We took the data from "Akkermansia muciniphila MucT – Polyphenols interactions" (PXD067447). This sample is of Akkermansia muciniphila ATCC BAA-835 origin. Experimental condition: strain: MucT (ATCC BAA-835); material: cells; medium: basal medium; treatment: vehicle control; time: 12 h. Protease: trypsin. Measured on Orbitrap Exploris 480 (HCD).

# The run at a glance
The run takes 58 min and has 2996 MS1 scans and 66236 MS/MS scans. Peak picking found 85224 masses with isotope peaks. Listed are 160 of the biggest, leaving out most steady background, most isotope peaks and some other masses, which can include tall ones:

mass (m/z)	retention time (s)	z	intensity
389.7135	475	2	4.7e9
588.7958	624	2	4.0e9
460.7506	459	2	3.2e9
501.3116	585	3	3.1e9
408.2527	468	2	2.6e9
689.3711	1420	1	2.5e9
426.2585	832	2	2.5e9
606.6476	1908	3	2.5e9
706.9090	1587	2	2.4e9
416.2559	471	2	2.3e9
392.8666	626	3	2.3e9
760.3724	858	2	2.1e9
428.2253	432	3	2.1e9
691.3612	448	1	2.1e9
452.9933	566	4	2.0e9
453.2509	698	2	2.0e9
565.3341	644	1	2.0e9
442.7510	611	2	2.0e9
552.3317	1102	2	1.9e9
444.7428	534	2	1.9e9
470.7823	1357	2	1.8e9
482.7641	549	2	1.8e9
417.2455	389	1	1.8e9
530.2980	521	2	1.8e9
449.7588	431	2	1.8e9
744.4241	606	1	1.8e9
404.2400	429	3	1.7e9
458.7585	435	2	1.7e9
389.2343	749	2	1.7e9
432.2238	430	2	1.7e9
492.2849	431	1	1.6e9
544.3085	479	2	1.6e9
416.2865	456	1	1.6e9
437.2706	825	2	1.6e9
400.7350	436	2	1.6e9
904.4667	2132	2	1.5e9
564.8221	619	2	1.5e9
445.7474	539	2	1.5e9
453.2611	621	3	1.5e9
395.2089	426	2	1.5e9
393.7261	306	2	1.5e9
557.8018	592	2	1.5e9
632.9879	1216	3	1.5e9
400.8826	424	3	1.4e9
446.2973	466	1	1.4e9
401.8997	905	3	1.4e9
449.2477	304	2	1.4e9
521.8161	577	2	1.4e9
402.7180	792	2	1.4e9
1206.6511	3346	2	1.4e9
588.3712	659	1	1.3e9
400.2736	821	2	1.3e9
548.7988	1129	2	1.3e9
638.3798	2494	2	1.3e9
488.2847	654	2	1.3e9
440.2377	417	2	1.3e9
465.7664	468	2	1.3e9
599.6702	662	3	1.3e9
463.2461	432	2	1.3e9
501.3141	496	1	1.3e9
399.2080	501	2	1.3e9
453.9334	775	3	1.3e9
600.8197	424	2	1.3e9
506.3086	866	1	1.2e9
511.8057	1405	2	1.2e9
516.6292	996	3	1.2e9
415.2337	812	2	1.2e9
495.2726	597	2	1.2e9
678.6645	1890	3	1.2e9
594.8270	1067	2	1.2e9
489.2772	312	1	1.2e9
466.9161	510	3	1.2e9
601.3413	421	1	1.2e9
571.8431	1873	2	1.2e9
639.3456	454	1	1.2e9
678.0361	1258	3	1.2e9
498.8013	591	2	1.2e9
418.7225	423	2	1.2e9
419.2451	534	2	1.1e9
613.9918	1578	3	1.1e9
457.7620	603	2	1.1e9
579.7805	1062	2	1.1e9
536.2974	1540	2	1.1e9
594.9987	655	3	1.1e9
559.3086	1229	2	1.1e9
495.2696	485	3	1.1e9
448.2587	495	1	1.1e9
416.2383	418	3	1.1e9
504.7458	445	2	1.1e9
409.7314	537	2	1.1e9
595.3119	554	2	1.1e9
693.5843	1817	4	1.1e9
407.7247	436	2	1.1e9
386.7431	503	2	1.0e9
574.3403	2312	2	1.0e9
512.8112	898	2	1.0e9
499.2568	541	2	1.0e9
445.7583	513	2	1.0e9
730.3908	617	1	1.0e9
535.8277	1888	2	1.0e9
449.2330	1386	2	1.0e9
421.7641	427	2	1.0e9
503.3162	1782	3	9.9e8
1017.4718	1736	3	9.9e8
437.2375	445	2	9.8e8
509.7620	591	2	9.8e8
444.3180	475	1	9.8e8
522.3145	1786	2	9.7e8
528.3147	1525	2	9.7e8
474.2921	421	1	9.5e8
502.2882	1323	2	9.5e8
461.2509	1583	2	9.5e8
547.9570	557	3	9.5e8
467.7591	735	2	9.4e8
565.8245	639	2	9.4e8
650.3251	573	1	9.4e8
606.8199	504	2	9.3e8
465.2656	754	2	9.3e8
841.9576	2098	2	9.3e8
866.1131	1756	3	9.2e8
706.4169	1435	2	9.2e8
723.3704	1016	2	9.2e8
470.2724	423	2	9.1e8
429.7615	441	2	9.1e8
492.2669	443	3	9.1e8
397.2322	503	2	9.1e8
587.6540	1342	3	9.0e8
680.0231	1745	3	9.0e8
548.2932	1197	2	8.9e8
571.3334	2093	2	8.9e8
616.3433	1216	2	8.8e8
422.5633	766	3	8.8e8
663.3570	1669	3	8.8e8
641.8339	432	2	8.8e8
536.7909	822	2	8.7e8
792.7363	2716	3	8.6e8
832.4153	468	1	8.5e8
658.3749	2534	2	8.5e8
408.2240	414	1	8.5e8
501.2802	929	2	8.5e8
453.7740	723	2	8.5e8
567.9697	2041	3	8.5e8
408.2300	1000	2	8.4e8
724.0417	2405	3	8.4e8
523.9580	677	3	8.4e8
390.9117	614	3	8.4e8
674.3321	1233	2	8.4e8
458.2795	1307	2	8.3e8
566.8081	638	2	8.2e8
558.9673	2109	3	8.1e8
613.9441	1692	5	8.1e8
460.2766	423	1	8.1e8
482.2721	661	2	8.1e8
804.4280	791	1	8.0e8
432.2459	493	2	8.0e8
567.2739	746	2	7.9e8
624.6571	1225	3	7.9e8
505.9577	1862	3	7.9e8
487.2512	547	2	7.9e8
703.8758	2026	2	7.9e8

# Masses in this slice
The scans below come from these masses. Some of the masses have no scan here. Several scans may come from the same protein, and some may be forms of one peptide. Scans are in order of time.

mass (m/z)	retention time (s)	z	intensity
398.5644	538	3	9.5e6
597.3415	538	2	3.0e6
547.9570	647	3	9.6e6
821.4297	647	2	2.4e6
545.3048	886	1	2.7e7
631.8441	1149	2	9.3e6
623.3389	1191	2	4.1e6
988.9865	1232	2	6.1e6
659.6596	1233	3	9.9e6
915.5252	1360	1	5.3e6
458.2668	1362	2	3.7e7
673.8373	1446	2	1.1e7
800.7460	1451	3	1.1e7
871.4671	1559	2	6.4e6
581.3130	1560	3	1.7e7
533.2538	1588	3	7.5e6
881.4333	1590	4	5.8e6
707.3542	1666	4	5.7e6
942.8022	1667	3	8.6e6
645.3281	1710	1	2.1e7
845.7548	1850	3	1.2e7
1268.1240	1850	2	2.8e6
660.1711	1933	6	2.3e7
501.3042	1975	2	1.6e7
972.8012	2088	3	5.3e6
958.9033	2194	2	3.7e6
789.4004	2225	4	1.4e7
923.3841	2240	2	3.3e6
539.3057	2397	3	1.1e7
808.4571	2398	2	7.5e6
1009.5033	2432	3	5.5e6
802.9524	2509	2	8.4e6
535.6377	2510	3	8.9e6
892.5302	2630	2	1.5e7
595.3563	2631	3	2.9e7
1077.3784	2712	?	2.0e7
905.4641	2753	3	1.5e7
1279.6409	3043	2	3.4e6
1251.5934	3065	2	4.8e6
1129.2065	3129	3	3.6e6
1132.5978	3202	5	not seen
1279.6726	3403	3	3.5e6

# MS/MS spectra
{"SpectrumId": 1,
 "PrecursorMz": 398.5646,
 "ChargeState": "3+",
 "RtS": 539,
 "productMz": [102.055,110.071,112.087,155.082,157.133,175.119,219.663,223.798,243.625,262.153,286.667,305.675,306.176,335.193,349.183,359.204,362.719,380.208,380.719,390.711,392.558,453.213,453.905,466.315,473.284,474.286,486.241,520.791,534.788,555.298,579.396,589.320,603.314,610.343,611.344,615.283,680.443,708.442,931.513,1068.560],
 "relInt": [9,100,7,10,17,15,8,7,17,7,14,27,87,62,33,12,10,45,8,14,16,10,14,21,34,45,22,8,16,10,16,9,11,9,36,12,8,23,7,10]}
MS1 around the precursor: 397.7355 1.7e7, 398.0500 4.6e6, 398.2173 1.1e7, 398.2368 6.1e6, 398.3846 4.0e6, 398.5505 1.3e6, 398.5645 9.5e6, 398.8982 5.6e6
Candidates, best first:
1. IRPVLEHSSR [0.99]
Source protein: 6-phosphogluconate dehydrogenase NAD-binding (Amuc_1944, B2UNP1)
Fragment ions: 102.055 E immonium, 110.071 H immonium, 112.087 R-NH3 immonium, 175.119 y1, 243.625 y4^2, 262.153 y2, 349.183 y3, 392.558 prec-H2O^3, 466.315 b4, 486.241 y4, 579.396 b5, 615.283 y5, 680.443 a6, 708.442 b6

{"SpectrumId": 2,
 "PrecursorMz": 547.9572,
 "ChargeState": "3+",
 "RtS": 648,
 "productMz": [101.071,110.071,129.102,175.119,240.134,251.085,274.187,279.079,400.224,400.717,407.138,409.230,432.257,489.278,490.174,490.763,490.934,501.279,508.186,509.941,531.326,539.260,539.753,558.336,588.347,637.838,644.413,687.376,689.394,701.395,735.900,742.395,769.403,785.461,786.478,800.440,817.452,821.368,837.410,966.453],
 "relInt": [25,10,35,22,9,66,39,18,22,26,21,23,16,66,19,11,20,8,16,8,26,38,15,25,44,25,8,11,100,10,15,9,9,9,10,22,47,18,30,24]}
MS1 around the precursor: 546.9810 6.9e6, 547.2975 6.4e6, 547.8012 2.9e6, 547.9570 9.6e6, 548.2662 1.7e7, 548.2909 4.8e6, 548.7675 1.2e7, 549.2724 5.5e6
Candidates, best first:
1. NGPVGKDTNDLVERK [0.90]
Source protein: Tat (Twin-arginine translocation) pathway signal sequence (CXT95_11375, A0AAX0WHT1)
Fragment ions: 129.102 y1-H2O, 432.257 y3, 490.934 y13^3, 509.941 y14^3, 531.326 y4, 637.838 y11^2, 644.413 y5, 687.376 y12^2, 735.900 y13^2

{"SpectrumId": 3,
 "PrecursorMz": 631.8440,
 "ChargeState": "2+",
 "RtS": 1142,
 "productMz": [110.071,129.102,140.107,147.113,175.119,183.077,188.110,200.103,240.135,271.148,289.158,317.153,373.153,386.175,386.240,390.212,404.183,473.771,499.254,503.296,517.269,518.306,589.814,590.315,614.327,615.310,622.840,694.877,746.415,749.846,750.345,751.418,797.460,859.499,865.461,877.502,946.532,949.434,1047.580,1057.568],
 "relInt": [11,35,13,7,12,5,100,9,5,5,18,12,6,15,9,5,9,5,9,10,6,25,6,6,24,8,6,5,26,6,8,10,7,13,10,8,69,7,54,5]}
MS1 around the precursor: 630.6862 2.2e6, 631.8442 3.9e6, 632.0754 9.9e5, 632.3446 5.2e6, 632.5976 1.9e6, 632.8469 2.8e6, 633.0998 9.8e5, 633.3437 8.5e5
Candidates, best first: unassigned

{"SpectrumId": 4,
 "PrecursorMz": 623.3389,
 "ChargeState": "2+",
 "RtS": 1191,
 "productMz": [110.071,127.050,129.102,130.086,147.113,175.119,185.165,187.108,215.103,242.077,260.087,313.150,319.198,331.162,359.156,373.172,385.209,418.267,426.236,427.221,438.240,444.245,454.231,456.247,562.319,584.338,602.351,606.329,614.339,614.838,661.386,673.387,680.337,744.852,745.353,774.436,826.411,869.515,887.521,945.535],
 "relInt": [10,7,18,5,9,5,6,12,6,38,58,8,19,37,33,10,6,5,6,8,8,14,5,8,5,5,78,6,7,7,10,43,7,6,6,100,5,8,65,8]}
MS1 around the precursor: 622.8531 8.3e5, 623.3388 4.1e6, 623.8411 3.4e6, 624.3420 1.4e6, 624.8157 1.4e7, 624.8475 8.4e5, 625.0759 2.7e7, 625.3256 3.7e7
Candidates, best first:
1. GSDVLTAPSVTAK [0.99]
Source protein: Type II and III secretion system protein (Amuc_1098, B2UR39)
Fragment ions: 127.050 b2-H2O, 129.102 y1-H2O, 130.086 y1-NH3, 147.113 y1, 187.108 internal-SV, 215.103 internal-DV, 242.077 b3-H2O, 260.087 b3, 319.198 y3, 331.162 a4, 359.156 b4, 385.209 internal-PSVT, 418.267 y4, 454.231 b5-H2O, 456.247 internal-PSVTA, 584.338 y6-H2O, 602.351 y6, 673.387 y7, 774.436 y8, 869.515 y9-H2O, 887.521 y9

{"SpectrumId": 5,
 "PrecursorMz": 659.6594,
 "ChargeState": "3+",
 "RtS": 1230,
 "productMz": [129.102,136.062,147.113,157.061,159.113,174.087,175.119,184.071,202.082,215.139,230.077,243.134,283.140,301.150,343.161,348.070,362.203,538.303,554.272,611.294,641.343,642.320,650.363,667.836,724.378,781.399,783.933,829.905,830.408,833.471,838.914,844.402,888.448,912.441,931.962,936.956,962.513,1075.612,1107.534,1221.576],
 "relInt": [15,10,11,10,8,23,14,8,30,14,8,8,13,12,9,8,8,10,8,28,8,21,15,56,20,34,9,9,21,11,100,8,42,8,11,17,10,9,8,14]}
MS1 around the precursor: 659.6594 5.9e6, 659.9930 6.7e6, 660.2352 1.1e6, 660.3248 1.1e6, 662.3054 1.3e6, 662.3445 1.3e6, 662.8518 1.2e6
Candidates, best first:
1. NSVDNLLNSTNRSEASQK [0.99]
Source protein: Type II and III secretion system protein (Amuc_1098, B2UR39)
Fragment ions: 129.102 y1-H2O, 147.113 y1, 174.087 a2, 184.071 b2-H2O, 202.082 b2, 230.077 internal-DN, 283.140 b3-H2O, 301.150 b3, 343.161 internal-DNL, 362.203 y3, 554.272 y10^2, 611.294 y11^2, 667.836 y12^2, 724.378 y13^2, 781.399 y14^2, 829.905 y15-H2O^2, 838.914 y15^2, 888.448 y16^2, 931.962 y17^2, 1107.534 y10, 1221.576 y11

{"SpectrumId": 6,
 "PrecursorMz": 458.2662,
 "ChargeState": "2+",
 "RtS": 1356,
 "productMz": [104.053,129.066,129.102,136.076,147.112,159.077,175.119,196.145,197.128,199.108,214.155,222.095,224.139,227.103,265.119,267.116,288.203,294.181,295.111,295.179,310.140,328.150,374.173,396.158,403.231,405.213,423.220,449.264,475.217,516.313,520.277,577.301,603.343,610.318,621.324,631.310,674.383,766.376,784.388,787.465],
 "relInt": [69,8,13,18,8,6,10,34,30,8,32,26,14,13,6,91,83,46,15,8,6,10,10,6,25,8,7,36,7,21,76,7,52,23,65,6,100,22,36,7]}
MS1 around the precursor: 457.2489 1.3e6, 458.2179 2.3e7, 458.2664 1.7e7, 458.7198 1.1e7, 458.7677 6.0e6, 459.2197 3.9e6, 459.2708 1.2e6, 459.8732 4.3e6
Candidates, best first:
1. QIASIDLR [0.99]
Source protein: Polysaccharide export protein (Amuc_2077, B2UPB5)
Fragment ions: 175.119 y1, 214.155 a2, 224.139 b2-H2O, 288.203 y2, 295.179 b3-H2O, 403.231 y3, 449.264 prec-H2O^2, 516.313 y4, 603.343 y5, 610.318 b6-H2O, 674.383 y6, 787.465 y7
Likely interfering peptide: MYTPEFK [z=2] - 147.112 y1, 294.181 y2, 295.111 b2, 396.158 b3, 520.277 y4, 621.324 y5, 784.388 y6

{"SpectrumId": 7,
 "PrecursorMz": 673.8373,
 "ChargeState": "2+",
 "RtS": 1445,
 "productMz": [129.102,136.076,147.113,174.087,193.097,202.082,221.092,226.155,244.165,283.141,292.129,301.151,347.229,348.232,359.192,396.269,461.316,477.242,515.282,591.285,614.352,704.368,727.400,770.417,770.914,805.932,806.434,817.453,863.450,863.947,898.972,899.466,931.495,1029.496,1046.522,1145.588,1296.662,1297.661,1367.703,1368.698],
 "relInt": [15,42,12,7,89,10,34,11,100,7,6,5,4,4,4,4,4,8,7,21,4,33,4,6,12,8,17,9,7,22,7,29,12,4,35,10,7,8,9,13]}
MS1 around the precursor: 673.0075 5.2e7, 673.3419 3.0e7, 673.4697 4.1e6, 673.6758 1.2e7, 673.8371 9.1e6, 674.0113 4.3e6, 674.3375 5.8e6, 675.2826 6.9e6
Relative to scan 5, the neutral mass is about 630.30 Da lighter. Recurring here: scan 5's b2 and b3. Moved by the same mass: scan 5's y10 to 477.242 (y4 here), y11 to 591.285 (y5 here).
Candidates, best first:
1. NSVDNLLNSTNR [0.99]
Source protein: Type II and III secretion system protein (Amuc_1098, B2UR39)
Fragment ions: 174.087 a2, 202.082 b2, 283.141 b3-H2O, 301.151 b3, 477.242 y4, 591.285 y5, 704.368 y6, 817.453 y7, 931.495 y8, 1029.496 y9-NH3, 1046.522 y9, 1145.588 y10
Likely interfering peptide: GYADASVRPDIQEVGVDPK [z=3] - 147.113 y1, 221.092 b2, 244.165 y2, 292.129 b3, 359.192 y3, 515.282 y5, 614.352 y6

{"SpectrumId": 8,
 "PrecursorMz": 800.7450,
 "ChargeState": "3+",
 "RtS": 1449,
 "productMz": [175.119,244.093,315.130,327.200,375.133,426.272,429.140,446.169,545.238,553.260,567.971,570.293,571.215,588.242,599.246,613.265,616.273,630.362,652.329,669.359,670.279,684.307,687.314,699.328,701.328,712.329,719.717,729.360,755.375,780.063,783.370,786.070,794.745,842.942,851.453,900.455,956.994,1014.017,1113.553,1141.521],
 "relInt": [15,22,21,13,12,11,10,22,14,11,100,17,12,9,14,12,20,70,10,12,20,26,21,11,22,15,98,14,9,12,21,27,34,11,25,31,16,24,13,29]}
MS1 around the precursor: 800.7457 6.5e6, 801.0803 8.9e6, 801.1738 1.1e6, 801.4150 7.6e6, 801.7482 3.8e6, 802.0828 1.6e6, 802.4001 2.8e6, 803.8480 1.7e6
Candidates, best first:
1. AGDLNIDGNRDVTLIRETNGTR [0.60]
Source protein: Polysaccharide export protein (Amuc_2077, B2UPB5), if the peptide is right
Fragment ions: 175.119 y1, 244.093 b3, 630.362 y11^2, 699.328 b7, 719.717 y19^3, 794.745 prec-H2O^3, 842.942 y15-NH3^2, 851.453 y15^2, 900.455 y16-NH3^2, 956.994 y17-NH3^2, 1014.017 y18-NH3^2, 1113.553 b21^2, 1141.521 b11

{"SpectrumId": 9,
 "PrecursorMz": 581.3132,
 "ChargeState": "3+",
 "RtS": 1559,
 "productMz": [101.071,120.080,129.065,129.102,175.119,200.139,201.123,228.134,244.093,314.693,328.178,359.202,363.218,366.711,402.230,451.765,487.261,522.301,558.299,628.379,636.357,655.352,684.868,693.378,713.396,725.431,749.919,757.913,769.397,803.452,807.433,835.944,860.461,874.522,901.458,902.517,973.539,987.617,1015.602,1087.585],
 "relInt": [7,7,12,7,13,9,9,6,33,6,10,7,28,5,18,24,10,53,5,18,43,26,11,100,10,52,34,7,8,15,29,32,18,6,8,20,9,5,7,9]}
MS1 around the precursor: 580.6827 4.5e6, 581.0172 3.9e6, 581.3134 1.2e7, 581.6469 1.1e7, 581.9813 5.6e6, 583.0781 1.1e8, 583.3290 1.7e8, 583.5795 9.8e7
Candidates, best first:
1. AGDLNIDGNRDVTLIR [0.90]
Source protein: Polysaccharide export protein (Amuc_2077, B2UPB5)
Fragment ions: 101.071 a2, 129.065 b2, 175.119 y1, 201.123 internal-VT, 244.093 b3, 522.301 y9^2, 636.357 y11^2, 684.868 y12-NH3^2, 693.378 y12^2, 749.919 y13^2, 807.433 y14^2, 835.944 y15^2
Likely interfering peptide: NITRVEFLNPAQPSR [z=3] - 228.134 b2, 359.202 y3, 487.261 y4, 558.299 y5, 655.352 y6, 713.396 b6, 769.397 y7, 860.461 b7, 1087.585 b9

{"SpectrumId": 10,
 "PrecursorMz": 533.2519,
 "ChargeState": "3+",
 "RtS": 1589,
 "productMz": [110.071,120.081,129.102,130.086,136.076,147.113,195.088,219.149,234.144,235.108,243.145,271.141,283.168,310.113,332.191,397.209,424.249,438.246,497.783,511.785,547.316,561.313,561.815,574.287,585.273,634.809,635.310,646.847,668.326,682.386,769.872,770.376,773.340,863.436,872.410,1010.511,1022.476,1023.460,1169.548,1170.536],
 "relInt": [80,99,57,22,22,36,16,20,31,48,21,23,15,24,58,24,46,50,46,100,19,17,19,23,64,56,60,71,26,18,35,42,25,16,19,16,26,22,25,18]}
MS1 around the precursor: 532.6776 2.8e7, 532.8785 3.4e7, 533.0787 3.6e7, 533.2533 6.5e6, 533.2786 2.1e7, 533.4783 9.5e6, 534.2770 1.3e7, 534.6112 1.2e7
Candidates, best first:
1. DFSTHFSLDNMRK [0.90]
Source protein: 6-phosphogluconate dehydrogenase NAD-binding (Amuc_1944, B2UNP1)
Fragment ions: 110.071 H immonium, 120.081 F immonium, 129.102 y1-H2O, 130.086 y1-NH3, 147.113 y1, 235.108 a2, 574.287 y9^2, 668.326 y11^2, 863.436 y7, 1010.511 y8

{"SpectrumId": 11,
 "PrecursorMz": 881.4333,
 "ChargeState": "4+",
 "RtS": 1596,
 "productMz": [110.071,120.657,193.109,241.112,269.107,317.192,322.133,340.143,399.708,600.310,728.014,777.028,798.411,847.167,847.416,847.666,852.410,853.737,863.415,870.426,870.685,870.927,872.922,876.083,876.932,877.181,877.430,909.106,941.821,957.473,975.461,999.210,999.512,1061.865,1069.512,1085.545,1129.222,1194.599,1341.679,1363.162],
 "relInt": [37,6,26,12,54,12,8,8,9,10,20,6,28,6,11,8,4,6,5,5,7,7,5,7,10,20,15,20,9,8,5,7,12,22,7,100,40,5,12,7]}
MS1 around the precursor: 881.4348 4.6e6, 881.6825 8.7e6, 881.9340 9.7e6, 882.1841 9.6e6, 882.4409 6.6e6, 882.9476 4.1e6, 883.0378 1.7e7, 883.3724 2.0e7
Candidates, best first:
1. HMAGMGDKVTVWNRTPREDFPEAVPTPADAAR [0.90]
Source protein: 6-phosphogluconate dehydrogenase NAD-binding (Amuc_1944, B2UNP1)
Fragment ions: 110.071 H immonium, 241.112 a2, 269.107 b2, 317.192 y3, 322.133 b3-H2O, 340.143 b3, 399.708 y8^2, 600.310 y6, 728.014 b19^3, 777.028 b20^3, 798.411 y8, 847.167 y31^4, 847.416 y31^4+i, 847.666 y31^4+2i, 852.410 b22^3, 876.083 b23^3, 876.932 prec-H2O^4, 877.181 prec-NH3^4, 877.430 prec-NH3^4+i, 909.106 b24^3, 941.821 y25^3, 1061.865 y29^3, 1069.512 b29^3, 1085.545 y30^3, 1129.222 y31^3, 1194.599 y12, 1341.679 y13, 1363.162 b24^2

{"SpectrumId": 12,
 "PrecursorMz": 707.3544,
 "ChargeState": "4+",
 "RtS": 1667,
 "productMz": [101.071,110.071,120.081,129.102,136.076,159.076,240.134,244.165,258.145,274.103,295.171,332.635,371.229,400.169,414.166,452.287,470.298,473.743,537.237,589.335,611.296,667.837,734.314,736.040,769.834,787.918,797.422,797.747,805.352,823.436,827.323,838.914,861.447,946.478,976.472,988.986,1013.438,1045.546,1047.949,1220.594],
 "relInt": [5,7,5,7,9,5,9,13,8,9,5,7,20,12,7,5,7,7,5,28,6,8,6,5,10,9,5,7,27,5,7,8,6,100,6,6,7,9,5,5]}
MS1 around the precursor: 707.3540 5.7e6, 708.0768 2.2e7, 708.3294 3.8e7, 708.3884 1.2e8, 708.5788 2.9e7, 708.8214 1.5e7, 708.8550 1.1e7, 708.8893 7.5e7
Relative to scan 5, the neutral mass is about 849.43 Da heavier. The peaks in common include that scan's y11^2, y12^2 and y15^2.
Candidates, best first:
1. TGDYAITKNSVDNLLNSTNRSEASQK [0.90]
Source protein: Type II and III secretion system protein (Amuc_1098, B2UR39)
Fragment ions: 101.071 Q immonium, 129.102 y1-H2O, 136.076 Y immonium, 159.076 b2, 258.145 y2-NH3, 274.103 b3, 611.296 y11^2, 667.837 y12^2, 736.040 y20^3, 797.422 y22^3, 838.914 y15^2, 988.986 y18^2
Likely interfering peptide: HSHMNGYLFNEHAAPFDGSQPTFPK [z=4] - 244.165 y2, 589.335 y5, 827.323 b7, 861.447 y8, 976.472 y9, 1220.594 y11

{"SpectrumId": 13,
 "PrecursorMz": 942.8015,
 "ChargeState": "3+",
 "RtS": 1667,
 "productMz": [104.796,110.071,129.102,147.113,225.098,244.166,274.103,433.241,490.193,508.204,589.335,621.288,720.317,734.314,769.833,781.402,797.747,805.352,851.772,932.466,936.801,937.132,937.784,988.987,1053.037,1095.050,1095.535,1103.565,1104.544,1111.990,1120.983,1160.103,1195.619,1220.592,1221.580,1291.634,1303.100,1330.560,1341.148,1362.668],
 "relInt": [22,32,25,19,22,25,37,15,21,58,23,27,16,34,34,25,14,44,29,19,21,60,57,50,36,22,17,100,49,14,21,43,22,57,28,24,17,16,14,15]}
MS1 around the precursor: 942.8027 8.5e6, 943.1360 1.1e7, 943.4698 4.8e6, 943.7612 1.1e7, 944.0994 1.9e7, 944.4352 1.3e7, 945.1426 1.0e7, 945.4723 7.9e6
Against scan 5, the neutral mass is about 849.43 Da heavier. The peaks in common include that scan's y1, y11 and y14^2.
Candidates, best first:
1. TGDYAITKNSVDNLLNSTNRSEASQK [0.90]
Source protein: Type II and III secretion system protein (Amuc_1098, B2UR39)
Fragment ions: 129.102 y1-H2O, 147.113 y1, 274.103 b3, 433.241 y4, 490.193 b5-H2O, 508.204 b5, 621.288 b6, 781.402 y14^2, 851.772 y23^3, 936.801 prec-H2O^3, 937.132 prec-NH3^3, 988.987 y18^2, 1053.037 y19^2, 1095.050 y20-NH3^2, 1103.565 y20^2, 1160.103 y21^2, 1195.619 y22^2, 1221.580 y11

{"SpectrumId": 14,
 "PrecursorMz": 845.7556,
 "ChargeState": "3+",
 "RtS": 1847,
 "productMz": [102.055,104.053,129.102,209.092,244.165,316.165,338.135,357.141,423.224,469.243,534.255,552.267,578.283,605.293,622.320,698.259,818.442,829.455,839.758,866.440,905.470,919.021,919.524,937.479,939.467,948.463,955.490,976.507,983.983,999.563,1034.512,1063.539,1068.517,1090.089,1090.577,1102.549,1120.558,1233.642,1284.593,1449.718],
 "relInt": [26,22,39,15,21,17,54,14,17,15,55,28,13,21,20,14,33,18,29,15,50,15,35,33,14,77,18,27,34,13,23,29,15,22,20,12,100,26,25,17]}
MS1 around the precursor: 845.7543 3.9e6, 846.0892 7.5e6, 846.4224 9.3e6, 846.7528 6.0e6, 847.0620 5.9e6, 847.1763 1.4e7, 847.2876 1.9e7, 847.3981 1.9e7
Candidates, best first:
1. QPELTAPFAMSEIGSASGTSSNKPK [0.99]
Source protein: Polysaccharide export protein (Amuc_2077, B2UPB5)
Fragment ions: 102.055 E immonium, 104.053 M immonium, 129.102 y1-H2O, 209.092 b2-NH3, 244.165 y2, 316.165 internal-APF, 338.135 b3-NH3, 552.267 b5-NH3, 622.320 b6-H2O, 818.442 y8, 866.440 b8-H2O, 905.470 y9, 937.479 b9-H2O, 939.467 y19-H2O^2, 948.463 y19^2, 955.490 b9, 976.507 y10, 983.983 y20^2, 1034.512 y21^2, 1063.539 y11, 1068.517 b10-H2O, 1102.549 y12-H2O, 1120.558 y12, 1233.642 y13, 1284.593 b12-H2O, 1449.718 y15

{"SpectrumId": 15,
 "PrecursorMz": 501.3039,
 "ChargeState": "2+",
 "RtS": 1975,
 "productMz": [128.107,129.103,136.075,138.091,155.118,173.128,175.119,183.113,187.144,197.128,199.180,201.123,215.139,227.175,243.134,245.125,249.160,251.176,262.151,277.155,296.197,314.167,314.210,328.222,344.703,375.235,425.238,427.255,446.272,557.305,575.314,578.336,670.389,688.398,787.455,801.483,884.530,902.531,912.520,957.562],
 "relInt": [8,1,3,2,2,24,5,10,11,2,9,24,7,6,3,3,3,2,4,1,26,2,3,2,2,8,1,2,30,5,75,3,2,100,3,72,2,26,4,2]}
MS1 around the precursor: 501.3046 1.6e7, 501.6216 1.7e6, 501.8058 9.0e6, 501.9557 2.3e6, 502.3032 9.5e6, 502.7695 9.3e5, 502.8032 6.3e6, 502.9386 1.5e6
Candidates, best first:
1. VTILEAISR [0.99]
Source protein: Polysaccharide export protein (Amuc_2077, B2UPB5)
Fragment ions: 173.128 a2, 175.119 y1, 183.113 b2-H2O, 187.144 internal-TI-CO, 197.128 internal-TI-H2O, 199.180 internal-IL-CO, 201.123 b2, 215.139 internal-TI, 227.175 internal-IL, 243.134 internal-LE, 245.125 y2-NH3, 262.151 y2, 296.197 b3-H2O, 314.210 b3, 328.222 internal-TIL, 344.703 y6^2, 375.235 y3, 427.255 internal-ILEA, 446.272 y4, 557.305 y5-H2O, 575.314 y5, 670.389 y6-H2O, 688.398 y6, 801.483 y7, 902.531 y8

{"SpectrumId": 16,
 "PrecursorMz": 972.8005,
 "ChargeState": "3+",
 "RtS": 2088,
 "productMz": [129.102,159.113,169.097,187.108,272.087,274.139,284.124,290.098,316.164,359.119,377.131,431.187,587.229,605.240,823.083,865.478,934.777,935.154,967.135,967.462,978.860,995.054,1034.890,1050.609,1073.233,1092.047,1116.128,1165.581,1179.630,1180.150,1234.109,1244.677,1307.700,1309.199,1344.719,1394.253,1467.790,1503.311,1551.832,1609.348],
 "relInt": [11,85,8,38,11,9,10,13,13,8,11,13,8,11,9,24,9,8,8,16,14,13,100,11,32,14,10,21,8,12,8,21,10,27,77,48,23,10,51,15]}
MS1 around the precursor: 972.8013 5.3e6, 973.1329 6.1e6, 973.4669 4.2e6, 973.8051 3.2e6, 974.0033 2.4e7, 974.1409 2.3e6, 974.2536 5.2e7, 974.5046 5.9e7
Candidates, best first:
1. DFSTHFSLDNMRKDSIYAQELAAEK [0.60]
Source protein: 6-phosphogluconate dehydrogenase NAD-binding (Amuc_1944, B2UNP1), if the peptide is right
Fragment ions: 129.102 y1-H2O, 967.135 prec-NH3^3, 967.462 prec-NH3^3+i

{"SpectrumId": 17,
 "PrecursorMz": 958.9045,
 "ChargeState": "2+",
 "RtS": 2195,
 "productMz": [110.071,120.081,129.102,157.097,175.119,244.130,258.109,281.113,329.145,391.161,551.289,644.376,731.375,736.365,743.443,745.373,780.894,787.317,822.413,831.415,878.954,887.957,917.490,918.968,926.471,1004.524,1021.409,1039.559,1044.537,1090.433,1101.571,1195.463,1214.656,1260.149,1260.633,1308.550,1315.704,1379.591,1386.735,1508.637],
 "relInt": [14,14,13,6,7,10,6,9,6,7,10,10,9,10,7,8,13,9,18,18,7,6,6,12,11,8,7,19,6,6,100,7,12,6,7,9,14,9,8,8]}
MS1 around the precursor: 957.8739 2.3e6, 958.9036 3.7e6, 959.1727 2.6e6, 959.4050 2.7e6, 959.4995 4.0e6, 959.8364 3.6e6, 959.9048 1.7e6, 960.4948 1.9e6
Candidates, best first:
1. EGRAEEDFSC(+71.04)LAEQFD [0.40]
Source protein: 6-phosphogluconate dehydrogenase NAD-binding (Amuc_1944, B2UNP1), if the peptide is right
Fragment ions: 120.081 F immonium, 281.113 y2, 391.161 y3-H2O, 787.317 b7, 1021.409 b9, 1195.463 b10, 1308.550 b11, 1379.591 b12, 1508.637 b13

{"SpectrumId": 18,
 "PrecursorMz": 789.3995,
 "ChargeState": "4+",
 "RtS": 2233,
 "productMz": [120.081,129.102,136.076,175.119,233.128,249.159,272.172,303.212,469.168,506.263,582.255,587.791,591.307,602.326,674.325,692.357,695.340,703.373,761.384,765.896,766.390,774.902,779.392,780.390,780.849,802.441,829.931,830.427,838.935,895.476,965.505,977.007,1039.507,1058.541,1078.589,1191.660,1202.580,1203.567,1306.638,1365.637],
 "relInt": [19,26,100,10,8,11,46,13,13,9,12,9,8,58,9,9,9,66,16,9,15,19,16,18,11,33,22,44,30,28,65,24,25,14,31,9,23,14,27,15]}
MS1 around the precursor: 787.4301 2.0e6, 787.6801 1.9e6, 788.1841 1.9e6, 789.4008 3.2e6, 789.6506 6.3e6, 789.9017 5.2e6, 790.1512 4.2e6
Candidates, best first:
1. SKDLFTSPYYYIQQNDIIYVTPSDRK [0.99]
Source protein: Polysaccharide export protein (Amuc_2077, B2UPB5)
Fragment ions: 120.081 F immonium, 129.102 y1-H2O, 136.076 Y immonium, 303.212 y2, 602.326 y5, 692.357 b6, 703.373 y6, 761.384 b7-H2O, 765.896 y13-H2O^2, 766.390 y13-NH3^2, 774.902 y13^2, 779.392 b7, 802.441 y7, 829.931 y14-H2O^2, 830.427 y14-NH3^2, 838.935 y14^2, 895.476 y15^2, 965.505 y8, 977.007 y16^2, 1039.507 b9, 1058.541 y17^2, 1078.589 y9, 1202.580 b10, 1365.637 b11

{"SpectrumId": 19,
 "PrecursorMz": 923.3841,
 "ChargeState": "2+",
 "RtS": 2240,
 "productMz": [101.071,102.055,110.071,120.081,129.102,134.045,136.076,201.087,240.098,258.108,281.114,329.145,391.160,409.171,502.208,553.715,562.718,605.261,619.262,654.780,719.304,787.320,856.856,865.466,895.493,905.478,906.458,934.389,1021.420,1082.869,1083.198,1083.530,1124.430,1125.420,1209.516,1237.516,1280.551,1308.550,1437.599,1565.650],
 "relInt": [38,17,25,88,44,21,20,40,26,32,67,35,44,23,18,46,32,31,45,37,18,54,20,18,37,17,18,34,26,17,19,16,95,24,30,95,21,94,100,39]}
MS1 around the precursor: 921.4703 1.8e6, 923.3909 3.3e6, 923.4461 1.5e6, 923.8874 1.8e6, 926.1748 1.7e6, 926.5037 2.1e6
Candidates, best first:
1. EGRAEEDFSCLAEQFD [0.99]
Source protein: 6-phosphogluconate dehydrogenase NAD-binding (Amuc_1944, B2UNP1)
Fragment ions: 101.071 Q immonium, 102.055 a1, 120.081 F immonium, 134.045 y1, 201.087 internal-AE, 240.098 internal-EQ-H2O, 258.108 internal-EQ, 281.114 y2, 329.145 internal-AEQ, 391.160 y3-H2O, 409.171 y3, 502.208 b9-H2O^2, 553.715 b10-H2O^2, 562.718 b10^2, 619.262 b11^2, 654.780 b12^2, 719.304 b13^2, 787.320 b7, 856.856 b15^2, 934.389 b8, 1021.420 b9, 1124.430 b10, 1209.516 a11, 1237.516 b11, 1280.551 a12, 1308.550 b12, 1437.599 b13, 1565.650 b14

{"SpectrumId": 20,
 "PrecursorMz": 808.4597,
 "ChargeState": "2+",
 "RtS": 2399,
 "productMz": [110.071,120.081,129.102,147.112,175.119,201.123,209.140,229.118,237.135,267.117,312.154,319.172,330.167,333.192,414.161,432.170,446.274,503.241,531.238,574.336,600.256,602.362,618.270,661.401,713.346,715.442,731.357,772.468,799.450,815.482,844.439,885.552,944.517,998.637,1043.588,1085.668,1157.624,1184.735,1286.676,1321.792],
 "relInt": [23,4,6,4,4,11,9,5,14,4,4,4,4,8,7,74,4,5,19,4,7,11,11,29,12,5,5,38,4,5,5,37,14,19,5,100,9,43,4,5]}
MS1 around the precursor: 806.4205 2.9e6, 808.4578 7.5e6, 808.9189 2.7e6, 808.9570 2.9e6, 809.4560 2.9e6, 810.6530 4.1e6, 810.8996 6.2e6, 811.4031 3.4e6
Candidates, best first:
1. MYHVSILGLGLIGSR [0.90]
Source protein: 6-phosphogluconate dehydrogenase NAD-binding (Amuc_1944, B2UNP1)
Fragment ions: 110.071 H immonium, 175.119 y1, 201.123 internal-SI, 209.140 internal-HV-CO, 237.135 internal-HV, 267.117 a2, 319.172 y3, 414.161 b3-H2O, 432.170 b3, 503.241 a4, 531.238 b4, 600.256 b5-H2O, 602.362 y6, 618.270 b5, 661.401 y13^2, 713.346 b6-H2O, 715.442 y7, 731.357 b6, 772.468 y8, 799.450 prec-H2O^2, 844.439 b7, 885.552 y9, 998.637 y10, 1085.668 y11, 1184.735 y12, 1321.792 y13

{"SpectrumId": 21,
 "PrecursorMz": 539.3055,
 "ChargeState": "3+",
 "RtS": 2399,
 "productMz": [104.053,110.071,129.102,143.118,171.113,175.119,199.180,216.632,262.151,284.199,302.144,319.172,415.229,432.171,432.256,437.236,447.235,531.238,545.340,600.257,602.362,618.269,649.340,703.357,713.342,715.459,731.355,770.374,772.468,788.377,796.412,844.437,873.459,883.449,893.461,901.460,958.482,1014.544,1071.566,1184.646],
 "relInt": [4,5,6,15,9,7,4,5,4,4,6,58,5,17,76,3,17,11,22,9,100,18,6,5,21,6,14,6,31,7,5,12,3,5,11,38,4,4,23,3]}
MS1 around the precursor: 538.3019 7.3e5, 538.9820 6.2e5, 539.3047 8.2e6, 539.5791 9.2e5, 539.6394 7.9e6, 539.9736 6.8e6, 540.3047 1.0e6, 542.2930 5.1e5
The same neutral mass as scan 20, in a different charge state and at about the same time. Recurring here: that scan's b4, b5, b6, b7, y1, y3, y6 and y8.
Candidates, best first:
1. MYHVSILGLGLIGSR [0.99]
Source protein: 6-phosphogluconate dehydrogenase NAD-binding (Amuc_1944, B2UNP1)
Fragment ions: 104.053 M immonium, 110.071 H immonium, 143.118 internal-LG-CO, 171.113 internal-LG, 175.119 y1, 216.632 y4^2, 262.151 y2, 284.199 internal-ILG, 302.144 y3-NH3, 319.172 y3, 415.229 y4-NH3, 432.171 b3, 432.256 y4, 531.238 b4, 545.340 y5, 600.257 b5-H2O, 602.362 y6, 618.269 b5, 703.357 a6, 713.342 b6-H2O, 731.355 b6, 772.468 y8, 844.437 b7, 873.459 a8, 883.449 b8-H2O, 901.460 b8, 1014.544 b9, 1071.566 b10, 1184.646 b11

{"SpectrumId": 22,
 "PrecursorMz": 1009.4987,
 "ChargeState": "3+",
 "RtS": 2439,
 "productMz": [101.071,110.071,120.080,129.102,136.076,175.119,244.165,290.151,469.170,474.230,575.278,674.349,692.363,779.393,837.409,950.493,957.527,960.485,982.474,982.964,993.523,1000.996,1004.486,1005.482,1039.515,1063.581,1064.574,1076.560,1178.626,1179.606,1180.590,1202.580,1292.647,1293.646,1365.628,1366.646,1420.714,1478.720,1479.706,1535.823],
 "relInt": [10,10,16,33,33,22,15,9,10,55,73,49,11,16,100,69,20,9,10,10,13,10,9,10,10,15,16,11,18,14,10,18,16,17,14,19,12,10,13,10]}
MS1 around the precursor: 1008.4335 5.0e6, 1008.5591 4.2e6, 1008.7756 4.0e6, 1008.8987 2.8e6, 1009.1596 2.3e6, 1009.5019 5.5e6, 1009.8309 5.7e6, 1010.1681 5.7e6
Relative to scan 18, this peptide measures about 128.09 Da lighter. Shared peaks include that scan's b6, b7, b9, b10 and b11. Shifted by that mass: scan 18's y2 to 175.119 (y1 here), y5 to 474.230 (y4 here), y6 to 575.278 (y5 here), y7 to 674.349 (y6 here), y8 to 837.409 (y7 here).
Candidates, best first:
1. SKDLFTSPYYYIQQNDIIYVTPSDR [0.98]
Source protein: Polysaccharide export protein (Amuc_2077, B2UPB5)
Fragment ions: 101.071 Q immonium, 120.080 F immonium, 136.076 Y immonium, 175.119 y1, 290.151 y2, 474.230 y4, 575.278 y5, 674.349 y6, 692.363 b6, 779.393 b7, 837.409 y7, 950.493 y8, 982.474 b16^2, 1039.515 b9, 1063.581 y9, 1202.580 b10, 1292.647 y11, 1293.646 y11+i, 1365.628 b11, 1420.714 y12, 1478.720 b12

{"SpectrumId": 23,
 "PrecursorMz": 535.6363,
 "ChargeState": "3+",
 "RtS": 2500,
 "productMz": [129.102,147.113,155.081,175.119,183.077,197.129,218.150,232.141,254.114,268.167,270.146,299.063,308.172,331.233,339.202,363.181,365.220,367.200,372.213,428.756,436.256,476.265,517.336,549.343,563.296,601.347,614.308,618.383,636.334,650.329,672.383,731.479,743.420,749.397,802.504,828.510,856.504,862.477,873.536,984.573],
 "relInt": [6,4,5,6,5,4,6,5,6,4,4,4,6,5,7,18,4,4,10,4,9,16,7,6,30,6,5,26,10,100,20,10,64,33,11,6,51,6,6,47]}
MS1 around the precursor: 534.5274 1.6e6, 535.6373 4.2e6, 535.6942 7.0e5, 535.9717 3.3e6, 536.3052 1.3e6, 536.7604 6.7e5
Candidates, best first:
1. GIHPPVAALVSSIMGR [0.99]
Source protein: 6-phosphogluconate dehydrogenase NAD-binding (Amuc_1944, B2UNP1)
Fragment ions: 175.119 y1, 197.129 internal-PV, 232.141 y2, 268.167 internal-PVA, 308.172 b3, 339.202 internal-PVAA, 363.181 y3, 365.220 internal-PPVA, 372.213 b8^2, 428.756 b9^2, 436.256 internal-PPVAA, 476.265 y4, 549.343 internal-PPVAAL, 563.296 y5, 601.347 b6, 650.329 y6, 672.383 b7, 743.420 b8, 749.397 y7, 828.510 a9, 856.504 b9, 862.477 y8

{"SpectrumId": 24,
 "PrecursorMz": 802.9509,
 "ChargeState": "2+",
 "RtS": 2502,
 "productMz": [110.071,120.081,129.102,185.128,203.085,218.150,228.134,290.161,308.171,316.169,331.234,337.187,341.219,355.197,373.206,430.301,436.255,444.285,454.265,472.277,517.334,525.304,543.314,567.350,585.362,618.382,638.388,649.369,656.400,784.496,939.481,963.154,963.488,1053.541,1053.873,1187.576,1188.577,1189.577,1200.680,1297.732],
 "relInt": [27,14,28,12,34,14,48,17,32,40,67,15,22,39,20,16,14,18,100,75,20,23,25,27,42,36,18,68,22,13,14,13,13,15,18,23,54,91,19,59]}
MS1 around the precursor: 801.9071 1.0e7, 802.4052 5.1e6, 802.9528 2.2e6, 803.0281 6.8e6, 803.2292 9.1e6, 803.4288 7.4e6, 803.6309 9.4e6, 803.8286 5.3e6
Candidates, best first:
1. GIHPPVAALVSSIMGR [0.60]
Source protein: 6-phosphogluconate dehydrogenase NAD-binding (Amuc_1944, B2UNP1), if the peptide is right
Fragment ions: 110.071 H immonium, 290.161 b3-H2O, 308.171 b3, 543.314 y11-H2O^2, 649.369 y13^2, 1200.680 y12, 1297.732 y13

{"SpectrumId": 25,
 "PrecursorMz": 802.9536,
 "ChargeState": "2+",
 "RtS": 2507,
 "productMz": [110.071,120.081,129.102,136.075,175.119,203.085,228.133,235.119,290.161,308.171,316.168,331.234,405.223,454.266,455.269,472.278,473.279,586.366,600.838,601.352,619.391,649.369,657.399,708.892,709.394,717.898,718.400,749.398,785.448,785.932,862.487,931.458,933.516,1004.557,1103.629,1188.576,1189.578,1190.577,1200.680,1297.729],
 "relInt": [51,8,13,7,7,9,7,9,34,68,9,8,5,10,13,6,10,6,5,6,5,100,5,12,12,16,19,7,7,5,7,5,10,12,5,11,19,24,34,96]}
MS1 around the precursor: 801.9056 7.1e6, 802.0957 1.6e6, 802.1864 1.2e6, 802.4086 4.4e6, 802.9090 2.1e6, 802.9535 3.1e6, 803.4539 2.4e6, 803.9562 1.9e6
Same neutral mass as scan 23, at another charge and at about the same time. Recurring here: that scan's b3, b6, y1, y7 and y8.
Candidates, best first:
1. GIHPPVAALVSSIMGR [0.99]
Source protein: 6-phosphogluconate dehydrogenase NAD-binding (Amuc_1944, B2UNP1)
Fragment ions: 110.071 H immonium, 175.119 y1, 235.119 internal-HP, 290.161 b3-H2O, 308.171 b3, 405.223 b4, 600.838 y12^2, 601.352 b6, 649.369 y13^2, 708.892 y14-H2O^2, 709.394 y14-NH3^2, 717.898 y14^2, 718.400 y14^2+i, 749.398 y7, 862.487 y8, 933.516 y9, 1004.557 y10, 1103.629 y11, 1200.680 y12, 1297.729 y13

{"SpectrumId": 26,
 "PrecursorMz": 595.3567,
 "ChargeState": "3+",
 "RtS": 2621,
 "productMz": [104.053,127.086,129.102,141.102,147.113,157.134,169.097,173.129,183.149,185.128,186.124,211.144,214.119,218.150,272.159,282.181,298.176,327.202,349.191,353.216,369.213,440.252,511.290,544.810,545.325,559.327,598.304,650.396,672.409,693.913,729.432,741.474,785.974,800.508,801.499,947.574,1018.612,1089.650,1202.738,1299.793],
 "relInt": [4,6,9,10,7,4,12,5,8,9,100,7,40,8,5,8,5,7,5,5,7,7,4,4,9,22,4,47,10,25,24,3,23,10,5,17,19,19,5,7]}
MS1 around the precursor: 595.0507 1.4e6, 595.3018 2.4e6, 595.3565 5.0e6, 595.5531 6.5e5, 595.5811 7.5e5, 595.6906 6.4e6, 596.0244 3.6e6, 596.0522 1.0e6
Candidates, best first:
1. NVIASPLAAFKLPLMAK [0.99]
Source protein: 6-phosphogluconate dehydrogenase NAD-binding (Amuc_1944, B2UNP1)
Fragment ions: 104.053 M immonium, 129.102 y1-H2O, 147.113 y1, 157.134 internal-IA-CO, 183.149 internal-PL-CO, 185.128 internal-IA, 186.124 a2, 211.144 internal-PL, 214.119 b2, 218.150 y2, 272.159 internal-IAS, 282.181 internal-PLA, 298.176 internal-SPL, 327.202 b3, 349.191 y3, 353.216 internal-PLAA, 369.213 internal-IASP, 545.325 y10^2, 559.327 y5, 650.396 y12^2, 672.409 y6, 693.913 y13^2, 729.432 y14^2, 785.974 y15^2, 800.508 y7, 947.574 y8, 1018.612 y9, 1089.650 y10, 1202.738 y11, 1299.793 y12

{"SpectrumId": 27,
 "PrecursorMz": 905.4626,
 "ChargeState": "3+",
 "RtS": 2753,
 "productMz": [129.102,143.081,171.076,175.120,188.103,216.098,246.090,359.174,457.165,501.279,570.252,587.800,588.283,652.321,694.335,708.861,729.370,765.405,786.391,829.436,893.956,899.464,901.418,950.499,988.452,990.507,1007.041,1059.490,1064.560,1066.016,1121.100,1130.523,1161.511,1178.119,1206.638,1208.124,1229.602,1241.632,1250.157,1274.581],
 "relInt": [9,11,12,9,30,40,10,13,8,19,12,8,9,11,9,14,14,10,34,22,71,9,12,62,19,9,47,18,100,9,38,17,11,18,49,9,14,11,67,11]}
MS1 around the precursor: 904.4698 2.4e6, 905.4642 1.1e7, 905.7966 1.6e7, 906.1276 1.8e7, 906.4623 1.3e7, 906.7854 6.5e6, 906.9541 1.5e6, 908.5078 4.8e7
Candidates, best first:
1. NTSGNLDLIEQLIENTRGESQQVR [0.99]
Source protein: Type II and III secretion system protein (Amuc_1098, B2UR39)
Fragment ions: 175.120 y1, 188.103 a2, 216.098 b2, 457.165 b5-NH3, 570.252 b6-NH3, 587.800 y10^2, 652.321 y11^2, 708.861 y12^2, 765.405 y13^2, 829.436 y14^2, 893.956 y15^2, 899.464 prec-H2O^3, 950.499 y16^2, 1007.041 y17^2, 1064.560 y18^2, 1121.100 y19^2, 1178.119 y20^2, 1206.638 y21^2, 1241.632 y22-NH3^2
Likely interfering peptide: NMITGAAQMDGAILVVAASDGPMPQTR [z=3] - 246.090 b2, 359.174 b3, 501.279 y4, 588.283 b6, 729.370 y6, 786.391 y7, 901.418 y8, 988.452 y9, 1059.490 y10, 1130.523 y11, 1161.511 b12, 1229.602 y12, 1274.581 b13

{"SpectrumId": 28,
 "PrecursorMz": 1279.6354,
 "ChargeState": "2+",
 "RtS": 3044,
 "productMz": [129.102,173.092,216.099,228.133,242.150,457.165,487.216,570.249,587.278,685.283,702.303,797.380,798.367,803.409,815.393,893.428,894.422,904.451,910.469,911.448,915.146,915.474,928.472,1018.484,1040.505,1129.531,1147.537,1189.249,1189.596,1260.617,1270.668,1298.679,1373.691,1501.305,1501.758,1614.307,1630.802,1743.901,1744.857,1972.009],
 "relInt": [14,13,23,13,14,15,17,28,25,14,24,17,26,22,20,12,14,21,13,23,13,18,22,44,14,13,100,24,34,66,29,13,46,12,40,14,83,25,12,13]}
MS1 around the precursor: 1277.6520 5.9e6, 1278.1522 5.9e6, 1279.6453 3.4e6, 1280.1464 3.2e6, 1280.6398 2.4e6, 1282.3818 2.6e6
Candidates, best first:
1. NTSGNLDLIEQLIENTRGESQQV [0.99]
Source protein: Type II and III secretion system protein (Amuc_1098, B2UR39)
Fragment ions: 216.099 b2, 228.133 y2-H2O, 242.150 internal-QL, 457.165 b5-NH3, 570.249 b6-NH3, 587.278 b6, 685.283 b7-NH3, 702.303 b7, 797.380 b8-H2O, 798.367 b8-NH3, 803.409 y7, 815.393 b8, 904.451 y8, 910.469 b9-H2O, 911.448 b9-NH3, 928.472 b9, 1018.484 y9, 1040.505 b10-NH3, 1129.531 y10-H2O, 1147.537 y10, 1260.617 y11, 1270.668 a12, 1298.679 b12, 1373.691 y12, 1501.758 y13, 1630.802 y14, 1743.901 y15, 1972.009 y17

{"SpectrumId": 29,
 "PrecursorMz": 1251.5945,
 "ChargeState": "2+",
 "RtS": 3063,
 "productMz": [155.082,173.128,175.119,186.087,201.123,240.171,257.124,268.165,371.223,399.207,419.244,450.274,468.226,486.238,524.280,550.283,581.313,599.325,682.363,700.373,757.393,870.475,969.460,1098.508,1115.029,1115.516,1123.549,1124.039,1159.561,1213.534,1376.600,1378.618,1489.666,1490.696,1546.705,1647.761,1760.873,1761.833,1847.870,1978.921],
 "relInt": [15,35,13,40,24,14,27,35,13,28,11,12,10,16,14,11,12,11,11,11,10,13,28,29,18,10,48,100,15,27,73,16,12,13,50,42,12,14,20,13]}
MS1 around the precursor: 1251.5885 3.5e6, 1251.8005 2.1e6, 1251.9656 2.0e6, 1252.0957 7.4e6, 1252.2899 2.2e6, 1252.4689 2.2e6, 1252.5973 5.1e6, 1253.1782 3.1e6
Candidates, best first:
1. NAAPGIMSLTGIYDEGSFQMLMR [0.99]
Source protein: Type II and III secretion system protein (Amuc_1098, B2UR39)
Fragment ions: 155.082 internal-PG, 173.128 internal-SL-CO, 175.119 y1, 186.087 b2, 201.123 internal-SL, 257.124 b3, 268.165 internal-PGI, 399.207 internal-PGIM, 419.244 y3, 486.238 internal-PGIMS, 524.280 b6, 550.283 y4, 599.325 internal-PGIMSL, 969.460 y8, 1098.508 y9, 1115.029 y20-NH3^2, 1213.534 y10, 1376.600 y11, 1546.705 y13, 1647.761 y14, 1847.870 y16, 1978.921 y17

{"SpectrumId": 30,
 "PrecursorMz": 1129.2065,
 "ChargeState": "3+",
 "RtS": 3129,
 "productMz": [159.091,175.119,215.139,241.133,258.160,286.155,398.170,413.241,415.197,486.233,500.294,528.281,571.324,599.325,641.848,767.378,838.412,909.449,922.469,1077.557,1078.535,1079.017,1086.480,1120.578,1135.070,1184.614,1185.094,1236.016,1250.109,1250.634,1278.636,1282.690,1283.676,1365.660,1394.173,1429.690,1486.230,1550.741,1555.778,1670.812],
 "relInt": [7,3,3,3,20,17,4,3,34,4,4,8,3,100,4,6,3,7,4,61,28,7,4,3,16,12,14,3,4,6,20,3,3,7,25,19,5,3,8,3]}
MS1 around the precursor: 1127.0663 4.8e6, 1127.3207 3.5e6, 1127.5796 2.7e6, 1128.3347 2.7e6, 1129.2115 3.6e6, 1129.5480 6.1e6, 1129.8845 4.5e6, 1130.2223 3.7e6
Candidates, best first: no peptide assigned

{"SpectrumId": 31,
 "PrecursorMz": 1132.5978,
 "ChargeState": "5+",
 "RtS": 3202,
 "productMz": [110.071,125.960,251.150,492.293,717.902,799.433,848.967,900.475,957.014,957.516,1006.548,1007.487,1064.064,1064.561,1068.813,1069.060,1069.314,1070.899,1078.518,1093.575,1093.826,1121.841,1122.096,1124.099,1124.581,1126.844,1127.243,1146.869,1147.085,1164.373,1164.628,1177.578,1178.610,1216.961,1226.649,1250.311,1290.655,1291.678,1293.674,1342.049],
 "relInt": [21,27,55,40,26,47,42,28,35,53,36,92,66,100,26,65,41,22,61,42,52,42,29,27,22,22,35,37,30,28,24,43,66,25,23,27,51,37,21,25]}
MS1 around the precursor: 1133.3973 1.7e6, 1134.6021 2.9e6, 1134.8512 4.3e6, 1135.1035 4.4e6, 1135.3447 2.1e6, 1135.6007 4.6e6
Candidates, best first: no reliable match

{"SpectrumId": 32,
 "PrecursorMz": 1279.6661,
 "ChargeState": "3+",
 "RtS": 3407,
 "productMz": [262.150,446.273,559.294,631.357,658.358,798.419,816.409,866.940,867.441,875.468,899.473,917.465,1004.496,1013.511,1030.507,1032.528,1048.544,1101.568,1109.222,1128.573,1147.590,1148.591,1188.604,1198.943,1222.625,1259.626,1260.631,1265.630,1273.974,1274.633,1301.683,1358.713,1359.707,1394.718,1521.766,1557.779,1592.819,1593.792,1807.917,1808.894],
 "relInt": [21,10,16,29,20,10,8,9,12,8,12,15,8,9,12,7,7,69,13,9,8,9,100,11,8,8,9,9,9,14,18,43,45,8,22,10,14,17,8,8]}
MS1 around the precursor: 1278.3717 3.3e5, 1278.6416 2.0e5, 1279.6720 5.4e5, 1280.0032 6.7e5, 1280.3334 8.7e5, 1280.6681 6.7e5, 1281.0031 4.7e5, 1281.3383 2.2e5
Candidates, best first:
1. LVTNMVSATMVQSLGEALAISQAYGISPEMLGQAISR [0.90]
Source protein: 6-phosphogluconate dehydrogenase NAD-binding (Amuc_1944, B2UNP1)
Fragment ions: 262.150 y2, 446.273 y4, 559.294 b5, 631.357 y6, 658.358 b6, 798.419 b8-H2O, 875.468 y8, 899.473 b9-H2O, 917.465 b9, 1030.507 b10-H2O, 1101.568 y10, 1147.590 b11, 1148.591 b11+i, 1188.604 y11, 1273.974 prec-NH3^3, 1301.683 y12, 1358.713 y13, 1359.707 y13+i, 1521.766 y14, 1592.819 y15, 1807.917 y17

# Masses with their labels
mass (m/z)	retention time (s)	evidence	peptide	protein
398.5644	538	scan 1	IRPVLEHSSR	6-phosphogluconate dehydrogenase NAD-binding (B2UNP1)
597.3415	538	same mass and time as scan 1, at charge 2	IRPVLEHSSR	6-phosphogluconate dehydrogenase NAD-binding (B2UNP1)
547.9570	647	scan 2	NGPVGKDTNDLVERK	Tat (Twin-arginine translocation) pathway signal sequence (A0AAX0WHT1)
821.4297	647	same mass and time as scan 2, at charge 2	NGPVGKDTNDLVERK	Tat (Twin-arginine translocation) pathway signal sequence (A0AAX0WHT1)
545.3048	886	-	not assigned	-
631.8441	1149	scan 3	not assigned	-
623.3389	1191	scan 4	GSDVLTAPSVTAK	Type II and III secretion system protein (B2UR39)
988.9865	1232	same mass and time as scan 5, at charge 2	NSVDNLLNSTNRSEASQK	Type II and III secretion system protein (B2UR39)
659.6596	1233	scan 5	NSVDNLLNSTNRSEASQK	Type II and III secretion system protein (B2UR39)
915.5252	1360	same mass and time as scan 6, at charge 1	QIASIDLR	Polysaccharide export protein (B2UPB5)
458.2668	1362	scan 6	QIASIDLR	Polysaccharide export protein (B2UPB5)
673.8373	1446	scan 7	NSVDNLLNSTNR	Type II and III secretion system protein (B2UR39)
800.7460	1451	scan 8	AGDLNIDGNRDVTLIRETNGTR (uncertain)	Polysaccharide export protein (B2UPB5), if the peptide is right
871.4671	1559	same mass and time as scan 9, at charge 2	AGDLNIDGNRDVTLIR	Polysaccharide export protein (B2UPB5)
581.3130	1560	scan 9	AGDLNIDGNRDVTLIR	Polysaccharide export protein (B2UPB5)
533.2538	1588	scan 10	DFSTHFSLDNMRK	6-phosphogluconate dehydrogenase NAD-binding (B2UNP1)
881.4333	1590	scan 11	HMAGMGDKVTVWNRTPREDFPEAVPTPADAAR	6-phosphogluconate dehydrogenase NAD-binding (B2UNP1)
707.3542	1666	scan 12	TGDYAITKNSVDNLLNSTNRSEASQK	Type II and III secretion system protein (B2UR39)
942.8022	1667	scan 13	TGDYAITKNSVDNLLNSTNRSEASQK	Type II and III secretion system protein (B2UR39)
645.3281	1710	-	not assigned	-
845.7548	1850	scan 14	QPELTAPFAMSEIGSASGTSSNKPK	Polysaccharide export protein (B2UPB5)
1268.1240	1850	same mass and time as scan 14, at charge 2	QPELTAPFAMSEIGSASGTSSNKPK	Polysaccharide export protein (B2UPB5)
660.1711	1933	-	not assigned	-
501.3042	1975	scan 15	VTILEAISR	Polysaccharide export protein (B2UPB5)
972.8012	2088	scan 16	DFSTHFSLDNMRKDSIYAQELAAEK (uncertain)	6-phosphogluconate dehydrogenase NAD-binding (B2UNP1), if the peptide is right
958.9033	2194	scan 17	EGRAEEDFSC(+71.04)LAEQFD (only a guess)	6-phosphogluconate dehydrogenase NAD-binding (B2UNP1), if the peptide is right
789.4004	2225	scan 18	SKDLFTSPYYYIQQNDIIYVTPSDRK	Polysaccharide export protein (B2UPB5)
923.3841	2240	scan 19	EGRAEEDFSCLAEQFD	6-phosphogluconate dehydrogenase NAD-binding (B2UNP1)
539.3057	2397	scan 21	MYHVSILGLGLIGSR	6-phosphogluconate dehydrogenase NAD-binding (B2UNP1)
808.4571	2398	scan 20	MYHVSILGLGLIGSR	6-phosphogluconate dehydrogenase NAD-binding (B2UNP1)
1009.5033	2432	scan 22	SKDLFTSPYYYIQQNDIIYVTPSDR	Polysaccharide export protein (B2UPB5)
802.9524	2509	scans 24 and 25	GIHPPVAALVSSIMGR	6-phosphogluconate dehydrogenase NAD-binding (B2UNP1)
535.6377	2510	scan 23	GIHPPVAALVSSIMGR	6-phosphogluconate dehydrogenase NAD-binding (B2UNP1)
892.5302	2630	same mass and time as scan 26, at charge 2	NVIASPLAAFKLPLMAK	6-phosphogluconate dehydrogenase NAD-binding (B2UNP1)
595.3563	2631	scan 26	NVIASPLAAFKLPLMAK	6-phosphogluconate dehydrogenase NAD-binding (B2UNP1)
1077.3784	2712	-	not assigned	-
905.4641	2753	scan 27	NTSGNLDLIEQLIENTRGESQQVR	Type II and III secretion system protein (B2UR39)
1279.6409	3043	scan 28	NTSGNLDLIEQLIENTRGESQQV	Type II and III secretion system protein (B2UR39)
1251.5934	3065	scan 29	NAAPGIMSLTGIYDEGSFQMLMR	Type II and III secretion system protein (B2UR39)
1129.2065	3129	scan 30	not assigned	-
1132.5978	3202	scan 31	not assigned	-
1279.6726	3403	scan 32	LVTNMVSATMVQSLGEALAISQAYGISPEMLGQAISR	6-phosphogluconate dehydrogenase NAD-binding (B2UNP1)

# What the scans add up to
- Scans 1, 10, 11, 19, 20, 21, 23, 25, 26 and 32: 8 peptides of 6-phosphogluconate dehydrogenase NAD-binding (Amuc_1944, B2UNP1). These scans cover residues 12-26, 30-61, 149-158, 174-227, 229-241, 254-269 and 273-288 of its 288 residues. Scans 16, 17 and 24 may belong here too.
- Scans 4, 5, 7, 12, 13, 27, 28 and 29: 7 peptides of Type II and III secretion system protein (Amuc_1098, B2UR39). These scans cover residues 498-521, 600-648 and 655-667 of its 907 residues.
- Scans 6, 9, 14, 15, 18 and 22: 6 peptides of Polysaccharide export protein (Amuc_2077, B2UPB5). These scans cover residues 68-92, 167-191 and 198-231 of its 260 residues. Scan 8 may belong here too.